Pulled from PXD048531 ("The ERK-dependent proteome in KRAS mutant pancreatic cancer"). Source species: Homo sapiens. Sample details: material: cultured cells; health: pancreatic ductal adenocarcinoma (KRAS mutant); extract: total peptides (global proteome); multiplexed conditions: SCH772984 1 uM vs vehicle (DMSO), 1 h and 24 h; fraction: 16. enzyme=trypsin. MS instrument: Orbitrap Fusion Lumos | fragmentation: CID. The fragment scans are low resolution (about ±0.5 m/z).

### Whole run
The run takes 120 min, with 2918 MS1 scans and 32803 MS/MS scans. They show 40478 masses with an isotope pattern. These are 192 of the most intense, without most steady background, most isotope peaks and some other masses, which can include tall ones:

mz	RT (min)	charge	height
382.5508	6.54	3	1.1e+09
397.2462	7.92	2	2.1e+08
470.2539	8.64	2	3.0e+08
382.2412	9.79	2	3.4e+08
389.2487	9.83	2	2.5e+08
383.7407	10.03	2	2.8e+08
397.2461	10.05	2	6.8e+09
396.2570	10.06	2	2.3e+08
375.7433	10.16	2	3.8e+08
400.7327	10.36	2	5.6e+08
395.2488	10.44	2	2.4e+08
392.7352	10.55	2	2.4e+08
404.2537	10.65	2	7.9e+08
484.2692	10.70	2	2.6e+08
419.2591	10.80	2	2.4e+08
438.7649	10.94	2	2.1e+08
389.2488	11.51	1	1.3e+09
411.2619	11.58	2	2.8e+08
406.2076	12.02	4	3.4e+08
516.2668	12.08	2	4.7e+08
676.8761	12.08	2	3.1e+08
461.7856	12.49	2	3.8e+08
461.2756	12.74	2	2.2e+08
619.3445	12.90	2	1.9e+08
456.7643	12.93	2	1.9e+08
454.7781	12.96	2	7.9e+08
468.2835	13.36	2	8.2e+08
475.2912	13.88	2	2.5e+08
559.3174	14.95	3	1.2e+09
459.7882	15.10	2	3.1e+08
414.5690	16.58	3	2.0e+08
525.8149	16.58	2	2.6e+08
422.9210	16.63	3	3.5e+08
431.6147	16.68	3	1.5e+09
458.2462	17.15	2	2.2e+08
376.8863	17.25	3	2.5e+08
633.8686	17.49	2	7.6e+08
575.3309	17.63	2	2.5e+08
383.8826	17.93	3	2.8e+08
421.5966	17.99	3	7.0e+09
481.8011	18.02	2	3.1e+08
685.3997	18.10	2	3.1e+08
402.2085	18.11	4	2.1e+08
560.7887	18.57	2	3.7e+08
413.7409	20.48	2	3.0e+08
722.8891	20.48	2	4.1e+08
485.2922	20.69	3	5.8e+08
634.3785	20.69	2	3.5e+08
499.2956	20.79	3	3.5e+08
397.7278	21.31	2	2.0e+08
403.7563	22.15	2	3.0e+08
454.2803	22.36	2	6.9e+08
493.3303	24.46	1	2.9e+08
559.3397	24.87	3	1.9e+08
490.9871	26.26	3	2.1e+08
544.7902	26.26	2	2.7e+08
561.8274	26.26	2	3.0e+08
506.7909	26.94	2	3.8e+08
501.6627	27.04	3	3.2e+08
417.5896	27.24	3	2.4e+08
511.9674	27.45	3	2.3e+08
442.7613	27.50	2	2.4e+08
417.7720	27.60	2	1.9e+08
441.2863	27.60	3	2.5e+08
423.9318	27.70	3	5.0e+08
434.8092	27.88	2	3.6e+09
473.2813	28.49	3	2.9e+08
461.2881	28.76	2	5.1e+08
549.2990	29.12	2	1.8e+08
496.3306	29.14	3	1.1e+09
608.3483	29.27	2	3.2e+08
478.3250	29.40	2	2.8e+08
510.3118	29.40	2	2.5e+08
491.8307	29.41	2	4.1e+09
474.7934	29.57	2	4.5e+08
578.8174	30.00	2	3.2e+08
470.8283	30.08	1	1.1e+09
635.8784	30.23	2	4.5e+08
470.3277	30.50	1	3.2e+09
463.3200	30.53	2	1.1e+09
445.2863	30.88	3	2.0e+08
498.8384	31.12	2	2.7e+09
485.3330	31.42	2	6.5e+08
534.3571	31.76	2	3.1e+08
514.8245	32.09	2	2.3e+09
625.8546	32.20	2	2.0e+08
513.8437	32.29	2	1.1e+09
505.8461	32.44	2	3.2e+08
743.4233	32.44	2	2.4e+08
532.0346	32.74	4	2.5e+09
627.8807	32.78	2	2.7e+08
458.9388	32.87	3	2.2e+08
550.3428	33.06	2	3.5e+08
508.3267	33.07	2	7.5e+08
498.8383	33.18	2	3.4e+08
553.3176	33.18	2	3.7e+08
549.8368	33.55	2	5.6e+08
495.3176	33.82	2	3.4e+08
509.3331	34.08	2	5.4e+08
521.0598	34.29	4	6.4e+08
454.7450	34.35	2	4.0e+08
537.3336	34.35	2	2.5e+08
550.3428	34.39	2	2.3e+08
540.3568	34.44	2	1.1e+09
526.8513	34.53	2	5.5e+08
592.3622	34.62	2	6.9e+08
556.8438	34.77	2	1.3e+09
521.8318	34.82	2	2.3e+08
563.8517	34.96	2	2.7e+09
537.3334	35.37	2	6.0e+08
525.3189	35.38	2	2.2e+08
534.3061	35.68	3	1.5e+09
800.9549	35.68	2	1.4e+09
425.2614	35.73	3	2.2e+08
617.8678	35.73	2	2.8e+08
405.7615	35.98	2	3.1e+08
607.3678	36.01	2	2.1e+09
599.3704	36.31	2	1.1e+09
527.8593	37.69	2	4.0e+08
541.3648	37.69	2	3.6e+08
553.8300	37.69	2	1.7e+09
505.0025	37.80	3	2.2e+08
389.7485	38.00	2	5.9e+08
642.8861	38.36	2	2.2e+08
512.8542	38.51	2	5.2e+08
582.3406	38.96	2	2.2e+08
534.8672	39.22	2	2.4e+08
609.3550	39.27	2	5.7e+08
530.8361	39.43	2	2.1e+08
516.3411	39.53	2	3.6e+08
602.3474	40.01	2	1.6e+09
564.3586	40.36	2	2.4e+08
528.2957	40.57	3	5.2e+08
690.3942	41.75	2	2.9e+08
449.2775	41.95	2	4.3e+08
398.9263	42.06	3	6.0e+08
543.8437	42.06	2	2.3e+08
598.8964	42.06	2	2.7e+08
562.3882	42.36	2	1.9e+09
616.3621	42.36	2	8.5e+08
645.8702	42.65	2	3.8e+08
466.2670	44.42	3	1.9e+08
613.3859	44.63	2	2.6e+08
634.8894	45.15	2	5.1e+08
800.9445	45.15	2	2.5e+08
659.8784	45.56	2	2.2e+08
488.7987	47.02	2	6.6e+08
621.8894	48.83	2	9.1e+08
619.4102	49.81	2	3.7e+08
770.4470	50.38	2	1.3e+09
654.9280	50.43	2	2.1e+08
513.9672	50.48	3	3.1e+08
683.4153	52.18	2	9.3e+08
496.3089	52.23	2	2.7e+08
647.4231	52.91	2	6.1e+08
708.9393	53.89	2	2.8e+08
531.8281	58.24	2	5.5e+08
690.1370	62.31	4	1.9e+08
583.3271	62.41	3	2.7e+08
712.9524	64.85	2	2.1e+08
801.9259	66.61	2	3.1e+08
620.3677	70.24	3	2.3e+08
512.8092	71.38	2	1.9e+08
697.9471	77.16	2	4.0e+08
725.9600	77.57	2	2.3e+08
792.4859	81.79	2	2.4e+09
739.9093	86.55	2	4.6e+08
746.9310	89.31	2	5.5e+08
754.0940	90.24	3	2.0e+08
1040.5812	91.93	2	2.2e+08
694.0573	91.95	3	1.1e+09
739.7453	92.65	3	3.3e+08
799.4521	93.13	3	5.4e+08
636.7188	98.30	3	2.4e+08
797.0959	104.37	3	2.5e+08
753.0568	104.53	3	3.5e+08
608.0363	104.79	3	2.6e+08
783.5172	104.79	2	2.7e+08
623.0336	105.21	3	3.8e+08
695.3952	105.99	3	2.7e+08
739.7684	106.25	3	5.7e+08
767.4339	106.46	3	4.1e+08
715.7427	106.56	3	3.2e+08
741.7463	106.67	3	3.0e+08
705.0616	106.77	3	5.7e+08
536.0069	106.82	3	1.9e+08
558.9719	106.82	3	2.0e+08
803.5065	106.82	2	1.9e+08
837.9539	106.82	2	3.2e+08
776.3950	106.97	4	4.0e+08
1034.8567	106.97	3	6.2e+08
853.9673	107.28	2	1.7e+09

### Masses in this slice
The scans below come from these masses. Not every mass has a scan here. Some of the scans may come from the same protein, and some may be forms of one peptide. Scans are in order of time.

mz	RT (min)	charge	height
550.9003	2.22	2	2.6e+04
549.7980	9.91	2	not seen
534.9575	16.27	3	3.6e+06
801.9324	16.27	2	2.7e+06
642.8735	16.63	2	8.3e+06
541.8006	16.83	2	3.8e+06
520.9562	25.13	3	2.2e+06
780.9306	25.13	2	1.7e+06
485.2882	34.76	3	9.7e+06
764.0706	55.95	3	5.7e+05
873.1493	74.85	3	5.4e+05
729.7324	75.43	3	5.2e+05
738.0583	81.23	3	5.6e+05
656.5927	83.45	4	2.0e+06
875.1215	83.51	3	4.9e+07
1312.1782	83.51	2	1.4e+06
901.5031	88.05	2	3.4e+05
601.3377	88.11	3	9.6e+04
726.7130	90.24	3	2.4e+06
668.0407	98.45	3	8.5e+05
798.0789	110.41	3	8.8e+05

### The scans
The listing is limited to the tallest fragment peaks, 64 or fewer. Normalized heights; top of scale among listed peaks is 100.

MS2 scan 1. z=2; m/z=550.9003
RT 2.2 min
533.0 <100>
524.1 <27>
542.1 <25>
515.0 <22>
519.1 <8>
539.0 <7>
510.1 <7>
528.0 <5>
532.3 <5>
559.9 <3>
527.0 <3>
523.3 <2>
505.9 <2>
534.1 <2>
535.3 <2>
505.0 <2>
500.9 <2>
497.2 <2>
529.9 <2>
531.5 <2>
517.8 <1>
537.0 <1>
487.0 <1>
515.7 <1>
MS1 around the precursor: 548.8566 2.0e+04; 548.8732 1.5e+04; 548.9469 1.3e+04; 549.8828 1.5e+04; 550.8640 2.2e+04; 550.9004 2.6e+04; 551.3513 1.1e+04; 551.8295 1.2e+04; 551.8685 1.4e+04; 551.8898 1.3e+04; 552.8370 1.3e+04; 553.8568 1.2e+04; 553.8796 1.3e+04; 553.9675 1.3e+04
Interpreted peaks: no assignments
Putative peptide: not identified

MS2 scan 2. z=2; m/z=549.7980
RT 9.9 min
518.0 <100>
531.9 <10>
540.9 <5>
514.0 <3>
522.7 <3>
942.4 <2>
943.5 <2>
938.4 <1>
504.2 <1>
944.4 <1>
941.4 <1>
Interpreted peaks: precursor-H2O++ (540.9)
Putative peptide: [TMTpro]-GTSAGM[Oxidation]VR
P(correct): 60%
Could also be: -

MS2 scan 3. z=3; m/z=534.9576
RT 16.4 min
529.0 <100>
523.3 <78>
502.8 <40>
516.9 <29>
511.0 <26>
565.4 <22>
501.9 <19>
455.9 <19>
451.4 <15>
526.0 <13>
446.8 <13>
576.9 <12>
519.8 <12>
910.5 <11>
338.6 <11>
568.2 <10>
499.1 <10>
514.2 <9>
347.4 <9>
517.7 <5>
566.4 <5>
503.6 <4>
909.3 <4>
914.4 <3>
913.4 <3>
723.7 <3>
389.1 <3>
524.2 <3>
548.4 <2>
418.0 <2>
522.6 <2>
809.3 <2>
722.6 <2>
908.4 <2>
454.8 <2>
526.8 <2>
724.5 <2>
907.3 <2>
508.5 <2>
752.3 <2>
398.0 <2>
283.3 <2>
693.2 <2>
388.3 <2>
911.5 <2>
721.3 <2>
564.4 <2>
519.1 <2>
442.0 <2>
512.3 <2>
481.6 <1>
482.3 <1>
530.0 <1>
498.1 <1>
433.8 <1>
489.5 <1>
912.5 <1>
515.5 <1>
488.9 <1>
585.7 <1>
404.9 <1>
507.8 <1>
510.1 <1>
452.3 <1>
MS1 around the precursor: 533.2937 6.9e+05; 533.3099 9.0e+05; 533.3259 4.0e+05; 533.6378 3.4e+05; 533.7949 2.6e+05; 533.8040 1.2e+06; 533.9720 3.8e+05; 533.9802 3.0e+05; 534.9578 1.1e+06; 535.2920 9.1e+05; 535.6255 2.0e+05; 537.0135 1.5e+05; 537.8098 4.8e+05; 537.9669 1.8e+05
Interpreted peaks: y3++ (347.4); b7-H2O++ (446.8); y1 (451.4); y1 isotope (452.3); b7++ (455.9); b8-H2O++ (511.0); b8++ (519.8); precursor-H2O+++ (529.0); y2-NH3 (548.4); y2 (565.4); y2 isotope (566.4); b9++ (576.9); b6 (809.3); b7 (910.5); b7 isotope (911.5)
Putative peptide: [TMTpro]-SSTGDGTQNK[TMTpro]
P(correct): 99%
Could also be: -

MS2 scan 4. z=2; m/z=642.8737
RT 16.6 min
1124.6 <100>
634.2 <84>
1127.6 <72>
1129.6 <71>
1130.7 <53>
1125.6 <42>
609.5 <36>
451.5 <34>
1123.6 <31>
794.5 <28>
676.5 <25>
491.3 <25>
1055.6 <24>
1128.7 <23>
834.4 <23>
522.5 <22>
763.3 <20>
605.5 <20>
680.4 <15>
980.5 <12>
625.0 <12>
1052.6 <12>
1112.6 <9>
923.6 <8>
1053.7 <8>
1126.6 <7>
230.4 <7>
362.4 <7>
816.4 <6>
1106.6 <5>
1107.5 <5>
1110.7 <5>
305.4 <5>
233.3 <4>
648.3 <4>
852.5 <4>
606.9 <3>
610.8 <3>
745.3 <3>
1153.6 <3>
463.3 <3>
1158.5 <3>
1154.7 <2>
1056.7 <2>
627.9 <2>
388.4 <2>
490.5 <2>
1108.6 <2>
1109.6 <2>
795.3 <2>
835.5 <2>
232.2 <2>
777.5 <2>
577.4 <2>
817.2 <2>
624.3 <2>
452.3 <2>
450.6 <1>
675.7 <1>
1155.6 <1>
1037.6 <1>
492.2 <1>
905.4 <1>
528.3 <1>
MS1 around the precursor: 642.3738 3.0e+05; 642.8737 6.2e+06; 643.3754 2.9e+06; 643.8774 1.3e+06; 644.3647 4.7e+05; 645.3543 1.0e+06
Interpreted peaks: b1 (362.4); y1 (451.5); y1 isotope (452.3); a2 (463.3); b2 (491.3); b2 isotope (492.2); y2 (522.5); a3 (577.4); b3 (605.5); y3 (609.5); precursor-H2O++ (634.2); a4 (648.3); b4 (676.5); y4 (680.4); b5-H2O (745.3); b5 (763.3); y5 (794.5); y5 isotope (795.3); b6-H2O (816.4); b6-H2O isotope (817.2); b6 (834.4); b6 isotope (835.5); y6 (923.6)
Putative peptide: [TMTpro]-GENASAK[TMTpro]
P(correct): 99%
Could also be: -

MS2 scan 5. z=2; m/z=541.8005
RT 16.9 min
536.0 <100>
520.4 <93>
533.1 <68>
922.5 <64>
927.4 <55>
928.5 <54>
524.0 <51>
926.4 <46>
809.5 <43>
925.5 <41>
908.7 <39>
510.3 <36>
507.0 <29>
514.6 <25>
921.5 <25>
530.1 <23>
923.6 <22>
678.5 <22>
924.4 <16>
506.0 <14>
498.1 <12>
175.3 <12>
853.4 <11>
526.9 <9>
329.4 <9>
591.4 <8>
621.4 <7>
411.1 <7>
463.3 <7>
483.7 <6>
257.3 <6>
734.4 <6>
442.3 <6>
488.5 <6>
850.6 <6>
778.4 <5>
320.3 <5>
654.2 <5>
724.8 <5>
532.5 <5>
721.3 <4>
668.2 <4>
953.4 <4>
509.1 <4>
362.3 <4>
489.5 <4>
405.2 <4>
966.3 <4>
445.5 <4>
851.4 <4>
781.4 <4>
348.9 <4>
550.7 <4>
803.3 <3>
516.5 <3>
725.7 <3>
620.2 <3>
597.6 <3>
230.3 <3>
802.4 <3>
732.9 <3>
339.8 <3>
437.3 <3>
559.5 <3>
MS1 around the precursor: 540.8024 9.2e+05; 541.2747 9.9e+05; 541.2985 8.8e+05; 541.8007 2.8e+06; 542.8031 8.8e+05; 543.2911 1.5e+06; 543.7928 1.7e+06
Interpreted peaks: y1 (175.3); y2-NH3 (257.3); b1 (362.3); y3 (405.2); b2 (463.3); b3-H2O (532.5); precursor-H2O++ (533.1); b4 (621.4); b5 (678.5); b6 (809.5); b7 (908.7)
Putative peptide: [TMTpro]-GTSAGMVR
P(correct): 99%
Could also be: -

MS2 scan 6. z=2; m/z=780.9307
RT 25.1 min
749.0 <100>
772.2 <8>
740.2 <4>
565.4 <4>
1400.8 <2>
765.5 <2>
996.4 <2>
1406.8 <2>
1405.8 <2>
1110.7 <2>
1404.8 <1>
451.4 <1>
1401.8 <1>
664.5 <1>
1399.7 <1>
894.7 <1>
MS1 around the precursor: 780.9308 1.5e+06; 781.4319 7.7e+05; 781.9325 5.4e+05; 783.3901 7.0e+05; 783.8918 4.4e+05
Interpreted peaks: y1 (451.4); y2 (565.4); y3 (664.5); y4 (765.5); precursor-H2O++ (772.2); b6 (996.4)
Putative peptide: [TMTpro]-SM[Oxidation]QETVNK[TMTpro]
P(correct): 90%
Could also be: -

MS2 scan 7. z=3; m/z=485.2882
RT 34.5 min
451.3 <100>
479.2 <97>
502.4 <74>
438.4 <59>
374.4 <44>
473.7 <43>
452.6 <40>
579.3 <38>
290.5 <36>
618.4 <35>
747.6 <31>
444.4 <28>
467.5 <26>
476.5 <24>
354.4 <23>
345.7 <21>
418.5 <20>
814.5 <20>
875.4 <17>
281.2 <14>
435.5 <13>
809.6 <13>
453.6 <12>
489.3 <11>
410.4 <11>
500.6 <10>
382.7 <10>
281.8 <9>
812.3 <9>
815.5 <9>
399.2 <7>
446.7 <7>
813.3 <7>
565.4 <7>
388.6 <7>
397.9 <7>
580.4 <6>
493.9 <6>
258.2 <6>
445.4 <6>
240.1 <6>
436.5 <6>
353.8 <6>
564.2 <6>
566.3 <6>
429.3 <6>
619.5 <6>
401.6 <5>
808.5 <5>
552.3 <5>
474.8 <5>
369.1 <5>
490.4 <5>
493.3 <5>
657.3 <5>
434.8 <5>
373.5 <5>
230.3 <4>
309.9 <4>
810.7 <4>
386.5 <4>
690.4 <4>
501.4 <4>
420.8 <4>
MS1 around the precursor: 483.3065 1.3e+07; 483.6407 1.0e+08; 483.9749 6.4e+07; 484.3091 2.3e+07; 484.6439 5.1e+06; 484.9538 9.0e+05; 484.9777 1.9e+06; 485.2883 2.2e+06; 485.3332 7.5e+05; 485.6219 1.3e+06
Interpreted peaks: y2++ (290.5); y3++ (354.4); b4++ (374.4); b1 or y4++ (418.5); b5++ (438.4); y1 (451.3); b2 (489.3); b2 isotope (490.4); b6++ (502.4); y2 (579.3); y2 isotope (580.4); b3 (618.4); b3 isotope (619.5); y3-NH3 (690.4); b4 (747.6); b5 (875.4)
Putative peptide: [TMTpro]-LAEEQQK[TMTpro]
P(correct): 98%
Could also be: -

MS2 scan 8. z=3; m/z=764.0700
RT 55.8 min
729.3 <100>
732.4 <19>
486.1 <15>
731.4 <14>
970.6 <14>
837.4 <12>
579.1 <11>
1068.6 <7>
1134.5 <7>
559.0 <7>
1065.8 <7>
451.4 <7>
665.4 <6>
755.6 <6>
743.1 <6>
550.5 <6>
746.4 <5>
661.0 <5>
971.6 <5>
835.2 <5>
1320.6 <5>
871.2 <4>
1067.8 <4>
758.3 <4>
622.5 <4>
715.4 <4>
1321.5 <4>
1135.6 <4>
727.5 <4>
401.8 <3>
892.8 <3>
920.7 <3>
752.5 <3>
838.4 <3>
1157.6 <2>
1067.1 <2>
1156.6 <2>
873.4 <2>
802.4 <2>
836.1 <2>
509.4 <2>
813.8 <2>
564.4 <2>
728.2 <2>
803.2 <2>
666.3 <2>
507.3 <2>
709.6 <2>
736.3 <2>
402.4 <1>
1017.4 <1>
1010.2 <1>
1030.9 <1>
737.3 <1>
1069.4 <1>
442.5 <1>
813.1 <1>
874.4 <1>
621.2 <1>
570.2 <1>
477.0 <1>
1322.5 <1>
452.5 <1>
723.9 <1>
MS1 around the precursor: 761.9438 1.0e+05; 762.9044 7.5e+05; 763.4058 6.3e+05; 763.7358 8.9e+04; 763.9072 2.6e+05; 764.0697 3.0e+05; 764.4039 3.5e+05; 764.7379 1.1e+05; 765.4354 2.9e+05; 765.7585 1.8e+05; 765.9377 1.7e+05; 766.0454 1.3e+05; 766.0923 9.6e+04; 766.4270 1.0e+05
Interpreted peaks: y4++ (401.8); y1 (451.4); y1 isotope (452.5); y6++ (486.1); b7-H2O++ (509.4); y2 (550.5); y7++ (579.1); b3 (622.5); b9++ (661.0); y3 (665.4); y3 isotope (666.3); y10++ (727.5); precursor-H2O+++ (758.3); y4 (802.4); y12++ (835.2); b5 (837.4); b5 isotope (838.4); b13++ (871.2); y5 (873.4); y5 isotope (874.4); y13++ (892.8); b14++ (920.7); y6 (970.6); y6 isotope (971.6); b8 (1134.5); b8 isotope (1135.6); y7 (1156.6); b9 (1320.6); b9 isotope (1321.5)
Putative peptide: [TMTpro]-SDDSQPTVWPAHDVK[TMTpro]
P(correct): 99%
Could also be: -

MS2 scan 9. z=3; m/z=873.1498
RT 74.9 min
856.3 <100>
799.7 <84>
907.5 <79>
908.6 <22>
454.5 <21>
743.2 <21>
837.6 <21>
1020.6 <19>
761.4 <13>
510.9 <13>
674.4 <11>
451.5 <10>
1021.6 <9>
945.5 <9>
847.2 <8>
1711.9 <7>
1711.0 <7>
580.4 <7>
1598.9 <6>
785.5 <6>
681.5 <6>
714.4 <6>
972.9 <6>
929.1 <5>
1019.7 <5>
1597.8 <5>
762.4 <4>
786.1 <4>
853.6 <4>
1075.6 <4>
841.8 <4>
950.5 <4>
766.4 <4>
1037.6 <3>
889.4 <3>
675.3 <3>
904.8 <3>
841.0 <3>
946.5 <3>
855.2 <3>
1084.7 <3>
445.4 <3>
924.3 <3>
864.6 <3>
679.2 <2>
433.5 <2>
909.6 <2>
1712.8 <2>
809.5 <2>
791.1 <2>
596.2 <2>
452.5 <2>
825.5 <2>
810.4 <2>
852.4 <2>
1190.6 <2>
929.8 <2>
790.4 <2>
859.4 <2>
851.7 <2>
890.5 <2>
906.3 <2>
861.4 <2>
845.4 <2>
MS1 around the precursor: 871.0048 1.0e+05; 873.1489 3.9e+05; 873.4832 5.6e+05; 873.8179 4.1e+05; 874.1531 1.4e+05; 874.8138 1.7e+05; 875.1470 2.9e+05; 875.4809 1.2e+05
Interpreted peaks: y1 (451.5); y1 isotope (452.5); y5++ (454.5); y6++ (510.9); y2 (580.4); b3 (674.4); b3 isotope (675.3); y3 (681.5); b11++ (714.4); b12++ (743.2); b4 (761.4); b4 isotope (762.4); b13++ (799.7); b14-H2O++ (847.2); b14++ (856.3); y5-H2O (889.4); b15++ (904.8); y5 (907.5); y5 isotope (908.6); y15++ (929.1); b6 (945.5); b6 isotope (946.5); b17++ (1019.7); y6 (1020.6); y6 isotope (1021.6); b13 (1597.8); b14 (1711.0); b14 isotope (1711.9)
Putative peptide: [TMTpro]-QQLSPSPGQEAGILPETEK[TMTpro]
P(correct): 99%
Could also be: -

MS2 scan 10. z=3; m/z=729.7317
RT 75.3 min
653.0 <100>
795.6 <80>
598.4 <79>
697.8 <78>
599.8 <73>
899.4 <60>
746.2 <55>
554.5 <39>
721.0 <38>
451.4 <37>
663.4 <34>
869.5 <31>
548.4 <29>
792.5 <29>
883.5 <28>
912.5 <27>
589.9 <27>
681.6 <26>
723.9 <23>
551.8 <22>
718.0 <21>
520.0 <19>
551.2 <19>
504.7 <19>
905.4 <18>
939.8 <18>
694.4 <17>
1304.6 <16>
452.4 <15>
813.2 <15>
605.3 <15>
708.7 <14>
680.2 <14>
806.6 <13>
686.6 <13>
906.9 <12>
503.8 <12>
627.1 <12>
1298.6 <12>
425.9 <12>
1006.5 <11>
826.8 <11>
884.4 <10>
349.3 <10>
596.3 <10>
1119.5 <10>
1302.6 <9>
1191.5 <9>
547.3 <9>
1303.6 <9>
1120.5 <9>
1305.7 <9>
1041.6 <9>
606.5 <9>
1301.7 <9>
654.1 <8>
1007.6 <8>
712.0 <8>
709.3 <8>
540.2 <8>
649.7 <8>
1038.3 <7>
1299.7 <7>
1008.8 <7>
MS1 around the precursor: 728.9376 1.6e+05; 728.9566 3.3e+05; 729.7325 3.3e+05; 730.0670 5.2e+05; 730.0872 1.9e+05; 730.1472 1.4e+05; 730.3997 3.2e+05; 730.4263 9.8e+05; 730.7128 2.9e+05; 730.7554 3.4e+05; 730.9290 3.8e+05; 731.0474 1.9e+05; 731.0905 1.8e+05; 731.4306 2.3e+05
Interpreted peaks: y3++ (349.3); y1 (451.4); y1 isotope (452.4); b7++ (503.8); b9++ (596.3); y2 (598.4); b10++ (653.0); b11++ (681.6); precursor-H2O+++ (723.9); b12++ (746.2); b13++ (795.6); b5 (806.6); y5 (883.5); b6 (905.4); b7 (1006.5); b7 isotope (1007.6); b9 (1191.5)
Putative peptide: [TMTpro]-DGSLEVTGQLGEVM[Oxidation]K[TMTpro]
P(correct): 99%
Could also be: -

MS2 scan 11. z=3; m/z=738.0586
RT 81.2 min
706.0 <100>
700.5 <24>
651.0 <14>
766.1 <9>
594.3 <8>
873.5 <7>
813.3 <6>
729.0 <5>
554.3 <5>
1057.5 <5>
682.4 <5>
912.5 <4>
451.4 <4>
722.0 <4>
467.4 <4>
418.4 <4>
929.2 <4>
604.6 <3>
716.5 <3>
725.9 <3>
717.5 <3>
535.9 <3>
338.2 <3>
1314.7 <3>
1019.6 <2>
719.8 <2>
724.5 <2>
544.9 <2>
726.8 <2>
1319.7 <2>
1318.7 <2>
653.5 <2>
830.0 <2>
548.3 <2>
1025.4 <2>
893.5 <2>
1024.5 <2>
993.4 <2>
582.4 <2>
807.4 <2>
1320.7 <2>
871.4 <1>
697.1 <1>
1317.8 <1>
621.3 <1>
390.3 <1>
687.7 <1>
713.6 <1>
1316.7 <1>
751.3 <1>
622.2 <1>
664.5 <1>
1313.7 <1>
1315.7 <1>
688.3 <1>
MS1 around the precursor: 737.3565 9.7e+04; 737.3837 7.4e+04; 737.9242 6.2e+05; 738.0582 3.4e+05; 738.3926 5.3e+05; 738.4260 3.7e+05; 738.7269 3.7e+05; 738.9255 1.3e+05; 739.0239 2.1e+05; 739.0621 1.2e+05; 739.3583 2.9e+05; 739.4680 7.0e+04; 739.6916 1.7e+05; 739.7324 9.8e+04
Interpreted peaks: y2 (338.2); b8-H2O++ (535.9); b8++ (544.9); y4 (554.3); b9++ (594.3); b10++ (651.0); y5 (682.4); b11++ (700.5); a5 (716.5); y12-H2O++ (725.9); b12++ (766.1); y6 (813.3); b13++ (830.0); b14++ (873.5); y7 (912.5); b15-H2O++ (929.2); b16++ (1019.6)
Putative peptide: [TMTpro]-ATAPVQSEVLVMQSEYR
P(correct): 90%
Could also be: -

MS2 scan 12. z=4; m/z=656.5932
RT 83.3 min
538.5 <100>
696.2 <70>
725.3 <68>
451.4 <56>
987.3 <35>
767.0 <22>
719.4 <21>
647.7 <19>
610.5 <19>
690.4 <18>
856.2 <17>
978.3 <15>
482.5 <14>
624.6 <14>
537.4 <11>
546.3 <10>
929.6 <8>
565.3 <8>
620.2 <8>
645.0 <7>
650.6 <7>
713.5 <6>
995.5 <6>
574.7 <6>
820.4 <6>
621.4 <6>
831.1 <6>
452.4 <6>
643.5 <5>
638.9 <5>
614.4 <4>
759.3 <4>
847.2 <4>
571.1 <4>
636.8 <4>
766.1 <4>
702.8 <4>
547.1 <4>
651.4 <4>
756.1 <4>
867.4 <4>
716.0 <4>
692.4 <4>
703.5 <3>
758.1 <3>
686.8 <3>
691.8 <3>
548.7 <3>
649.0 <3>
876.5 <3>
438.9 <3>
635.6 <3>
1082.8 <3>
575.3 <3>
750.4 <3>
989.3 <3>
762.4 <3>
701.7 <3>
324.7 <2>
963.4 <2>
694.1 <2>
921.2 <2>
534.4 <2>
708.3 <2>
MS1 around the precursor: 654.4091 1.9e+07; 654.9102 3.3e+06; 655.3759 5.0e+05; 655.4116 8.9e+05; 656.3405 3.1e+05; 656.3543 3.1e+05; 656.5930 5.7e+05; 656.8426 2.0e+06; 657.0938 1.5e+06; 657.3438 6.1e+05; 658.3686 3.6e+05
Interpreted peaks: y1 (451.4); y1 isotope (452.4); b6++ (482.5); b2 (534.4); y2 (538.5); b7++ (546.3); b9++ (610.5); b3 (647.7); y11++ (767.0); y12++ (831.1); b13++ (856.2); b5 (876.5); b14++ (929.6); b15-H2O++ (978.3); b15++ (987.3); y15++ (989.3)
Putative peptide: [TMTpro]-QTIDNSQGAYQEAFDISK[TMTpro]
P(correct): 99%
Could also be: -

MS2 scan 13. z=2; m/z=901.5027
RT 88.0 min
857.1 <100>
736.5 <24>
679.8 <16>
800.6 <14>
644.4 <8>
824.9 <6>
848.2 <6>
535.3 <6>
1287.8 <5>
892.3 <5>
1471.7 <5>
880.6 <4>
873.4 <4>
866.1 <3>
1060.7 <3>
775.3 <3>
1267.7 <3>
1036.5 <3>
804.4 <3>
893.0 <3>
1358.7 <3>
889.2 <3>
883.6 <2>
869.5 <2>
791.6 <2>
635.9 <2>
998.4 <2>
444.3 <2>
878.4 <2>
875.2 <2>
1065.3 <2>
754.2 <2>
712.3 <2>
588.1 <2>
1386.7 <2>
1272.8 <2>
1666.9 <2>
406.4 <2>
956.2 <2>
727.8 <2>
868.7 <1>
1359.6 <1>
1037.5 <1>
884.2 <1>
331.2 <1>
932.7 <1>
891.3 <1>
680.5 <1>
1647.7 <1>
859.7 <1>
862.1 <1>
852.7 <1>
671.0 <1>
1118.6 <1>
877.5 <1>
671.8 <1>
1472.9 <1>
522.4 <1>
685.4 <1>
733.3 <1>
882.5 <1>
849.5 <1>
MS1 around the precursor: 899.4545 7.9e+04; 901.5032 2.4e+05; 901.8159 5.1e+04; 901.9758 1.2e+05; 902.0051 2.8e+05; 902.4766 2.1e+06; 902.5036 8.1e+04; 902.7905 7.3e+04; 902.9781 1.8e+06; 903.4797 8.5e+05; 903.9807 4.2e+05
Interpreted peaks: y4 (444.3); b2 (535.3); b5 (804.4); b13++ (857.1); b7 (1060.7); y12 (1267.7); b9 (1287.8); b10 (1358.7); b10 isotope (1359.6); b11 (1471.7); b11 isotope (1472.9)
Putative peptide: [TMTpro]-TEPTAQQNLALQLA
P(correct): 90%
Could also be: -

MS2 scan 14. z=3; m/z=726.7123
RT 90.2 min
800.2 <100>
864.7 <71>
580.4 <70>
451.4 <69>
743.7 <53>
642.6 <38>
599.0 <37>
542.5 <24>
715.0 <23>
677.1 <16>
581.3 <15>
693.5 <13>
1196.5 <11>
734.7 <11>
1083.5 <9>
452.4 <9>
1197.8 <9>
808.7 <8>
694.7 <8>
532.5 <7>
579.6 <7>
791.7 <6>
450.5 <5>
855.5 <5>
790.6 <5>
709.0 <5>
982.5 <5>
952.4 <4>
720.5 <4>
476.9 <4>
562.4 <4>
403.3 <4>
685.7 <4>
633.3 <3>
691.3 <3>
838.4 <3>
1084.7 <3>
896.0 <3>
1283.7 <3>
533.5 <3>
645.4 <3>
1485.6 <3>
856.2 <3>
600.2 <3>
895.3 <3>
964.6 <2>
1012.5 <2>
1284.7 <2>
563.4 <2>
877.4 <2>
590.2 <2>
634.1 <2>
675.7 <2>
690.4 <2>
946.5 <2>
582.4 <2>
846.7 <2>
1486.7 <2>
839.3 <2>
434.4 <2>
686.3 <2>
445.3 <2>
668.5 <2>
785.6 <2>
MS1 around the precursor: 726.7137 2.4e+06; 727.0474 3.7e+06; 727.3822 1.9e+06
Interpreted peaks: y1 (451.4); y1 isotope (452.4); b6++ (542.5); y2-H2O (562.4); y2 (580.4); y2 isotope (581.3); b7++ (599.0); b8-H2O++ (633.3); b8++ (642.6); b9-H2O++ (677.1); b3 (691.3); y3 (693.5); b10++ (743.7); b11++ (800.2); y11++ (808.7); b4 (838.4); b4 isotope (839.3); b12-H2O++ (855.5); b12++ (864.7); b5 (952.4); y6-H2O (964.6); y6 (982.5); b6 (1083.5); b6 isotope (1084.7); b7 (1196.5); b8 (1283.7); b8 isotope (1284.7); b10 (1485.6); b10 isotope (1486.7)
Putative peptide: [TMTpro]-EEQFNMLSSDLEK[TMTpro]
P(correct): 99%
Could also be: -

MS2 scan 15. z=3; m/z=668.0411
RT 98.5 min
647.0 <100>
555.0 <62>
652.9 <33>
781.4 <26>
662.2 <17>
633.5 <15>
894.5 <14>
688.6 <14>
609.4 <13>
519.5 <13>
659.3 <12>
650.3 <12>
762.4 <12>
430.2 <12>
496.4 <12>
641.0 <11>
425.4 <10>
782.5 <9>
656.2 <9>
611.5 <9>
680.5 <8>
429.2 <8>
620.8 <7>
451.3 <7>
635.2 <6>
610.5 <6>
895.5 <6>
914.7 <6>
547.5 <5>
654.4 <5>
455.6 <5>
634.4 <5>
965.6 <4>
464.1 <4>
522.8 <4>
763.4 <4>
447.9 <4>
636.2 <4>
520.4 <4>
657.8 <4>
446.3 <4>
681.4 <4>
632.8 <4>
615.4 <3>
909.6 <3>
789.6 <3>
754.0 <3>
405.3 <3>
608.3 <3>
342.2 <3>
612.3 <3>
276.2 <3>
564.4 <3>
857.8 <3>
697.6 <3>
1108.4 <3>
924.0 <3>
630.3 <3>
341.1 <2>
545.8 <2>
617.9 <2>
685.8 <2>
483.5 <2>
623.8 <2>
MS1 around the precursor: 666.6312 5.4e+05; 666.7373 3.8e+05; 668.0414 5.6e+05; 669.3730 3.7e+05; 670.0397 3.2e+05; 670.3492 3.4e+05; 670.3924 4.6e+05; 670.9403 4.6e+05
Interpreted peaks: y3 (425.4); y8++ (447.9); y9++ (483.5); y4 (496.4); b6++ (519.5); y10++ (547.5); b7++ (555.0); y5 (609.4); y5 isotope (610.5); b8++ (611.5); b3-H2O (615.4); y11++ (620.8); b3 (633.5); b3 isotope (634.4); b9-H2O++ (652.9); y6 (680.5); y6 isotope (681.4); b10-H2O++ (688.6); b11++ (754.0); b4 (762.4); b4 isotope (763.4); y7 (781.4); y7 isotope (782.5); b12++ (789.6); y8 (894.5); y8 isotope (895.5); b5 (909.6); b14++ (914.7); y9 (965.6)
Putative peptide: [TMTpro]-NTIEM[Oxidation]QAITALAHLR
P(correct): 99%
Could also be: -

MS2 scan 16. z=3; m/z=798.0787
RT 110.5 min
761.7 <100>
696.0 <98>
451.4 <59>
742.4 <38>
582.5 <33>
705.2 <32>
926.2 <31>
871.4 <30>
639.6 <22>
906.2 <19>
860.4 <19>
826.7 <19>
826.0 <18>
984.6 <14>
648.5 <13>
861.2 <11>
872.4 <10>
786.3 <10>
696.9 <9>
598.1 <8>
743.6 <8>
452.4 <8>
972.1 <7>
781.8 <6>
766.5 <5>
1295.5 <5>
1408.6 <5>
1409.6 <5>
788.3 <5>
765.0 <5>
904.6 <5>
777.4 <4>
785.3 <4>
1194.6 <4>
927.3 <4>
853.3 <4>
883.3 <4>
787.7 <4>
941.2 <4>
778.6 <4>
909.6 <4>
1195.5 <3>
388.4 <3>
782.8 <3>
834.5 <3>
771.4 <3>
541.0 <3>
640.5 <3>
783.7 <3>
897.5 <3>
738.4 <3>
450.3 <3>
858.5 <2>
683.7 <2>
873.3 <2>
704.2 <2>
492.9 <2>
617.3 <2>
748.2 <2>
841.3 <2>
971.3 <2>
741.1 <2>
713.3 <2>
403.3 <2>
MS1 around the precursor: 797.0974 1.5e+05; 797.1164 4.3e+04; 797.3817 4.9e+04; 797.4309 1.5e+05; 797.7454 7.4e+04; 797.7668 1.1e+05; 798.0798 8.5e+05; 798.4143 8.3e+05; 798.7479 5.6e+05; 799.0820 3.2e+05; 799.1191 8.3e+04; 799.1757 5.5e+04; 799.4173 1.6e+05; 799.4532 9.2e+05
Interpreted peaks: y1 (451.4); y1 isotope (452.4); y5++ (492.9); y2 (582.5); b7++ (598.1); b8-H2O++ (639.6); b8++ (648.5); b9-H2O++ (696.0); b9++ (705.2); y3 (742.4); b10++ (761.7); b11++ (826.0); y4 (871.4); y4 isotope (872.4); b12++ (906.2); y5 (984.6); b7 (1194.6); b7 isotope (1195.5); b8 (1295.5); b9 (1408.6); b9 isotope (1409.6)
Putative peptide: [TMTpro]-WSQEDMLTLLEC[Carbamidomethyl]MK[TMTpro]
P(correct): 99%
Could also be: -

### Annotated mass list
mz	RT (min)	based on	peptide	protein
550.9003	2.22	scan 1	unknown	-
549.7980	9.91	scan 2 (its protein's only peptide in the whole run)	[TMTpro]-GTSAGM[Oxidation]VR (uncertain)	FAM118B, if the peptide is right (rests on one peptide)
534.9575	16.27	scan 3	[TMTpro]-SSTGDGTQNK[TMTpro]	RNMT
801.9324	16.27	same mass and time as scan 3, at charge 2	[TMTpro]-SSTGDGTQNK[TMTpro]	RNMT
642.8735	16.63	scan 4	[TMTpro]-GENASAK[TMTpro]	CLIP1
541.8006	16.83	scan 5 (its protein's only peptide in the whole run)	[TMTpro]-GTSAGMVR	FAM118B (rests on one peptide)
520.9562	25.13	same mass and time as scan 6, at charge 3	[TMTpro]-SM[Oxidation]QETVNK[TMTpro]	CLIP1
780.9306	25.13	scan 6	[TMTpro]-SM[Oxidation]QETVNK[TMTpro]	CLIP1
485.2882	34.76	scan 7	[TMTpro]-LAEEQQK[TMTpro]	UBTF
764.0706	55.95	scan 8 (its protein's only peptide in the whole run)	[TMTpro]-SDDSQPTVWPAHDVK[TMTpro]	SUPT20H (rests on one peptide)
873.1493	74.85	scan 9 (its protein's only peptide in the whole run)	[TMTpro]-QQLSPSPGQEAGILPETEK[TMTpro]	CPEB4 (rests on one peptide)
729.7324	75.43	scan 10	[TMTpro]-DGSLEVTGQLGEVM[Oxidation]K[TMTpro]	LONP1
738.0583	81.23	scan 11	[TMTpro]-ATAPVQSEVLVMQSEYR	SPEN
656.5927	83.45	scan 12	[TMTpro]-QTIDNSQGAYQEAFDISK[TMTpro]	YWHAQ
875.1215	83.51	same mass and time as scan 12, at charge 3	[TMTpro]-QTIDNSQGAYQEAFDISK[TMTpro]	YWHAQ
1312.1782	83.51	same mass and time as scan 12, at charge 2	[TMTpro]-QTIDNSQGAYQEAFDISK[TMTpro]	YWHAQ
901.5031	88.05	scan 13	[TMTpro]-TEPTAQQNLALQLA	EIF3CL (or a close relative)
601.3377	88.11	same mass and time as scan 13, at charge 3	[TMTpro]-TEPTAQQNLALQLA	EIF3CL (or a close relative)
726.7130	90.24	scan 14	[TMTpro]-EEQFNMLSSDLEK[TMTpro]	CLIP1
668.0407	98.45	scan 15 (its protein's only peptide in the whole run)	[TMTpro]-NTIEM[Oxidation]QAITALAHLR	GTPBP4 (rests on one peptide)
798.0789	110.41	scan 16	[TMTpro]-WSQEDMLTLLEC[Carbamidomethyl]MK[TMTpro]	UBTF

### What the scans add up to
- Scans 4, 6 and 14: 3 peptides of CAP-Gly domain-containing linker protein 1 (CLIP1, P30622). These scans cover residues 873-880, 885-897 and 1261-1267 of its 1438 residues.
- Scans 7 and 16: 2 peptides of Nucleolar transcription factor 1 (UBTF, P17480). These scans cover residues 22-35 and 618-624 of its 764 residues.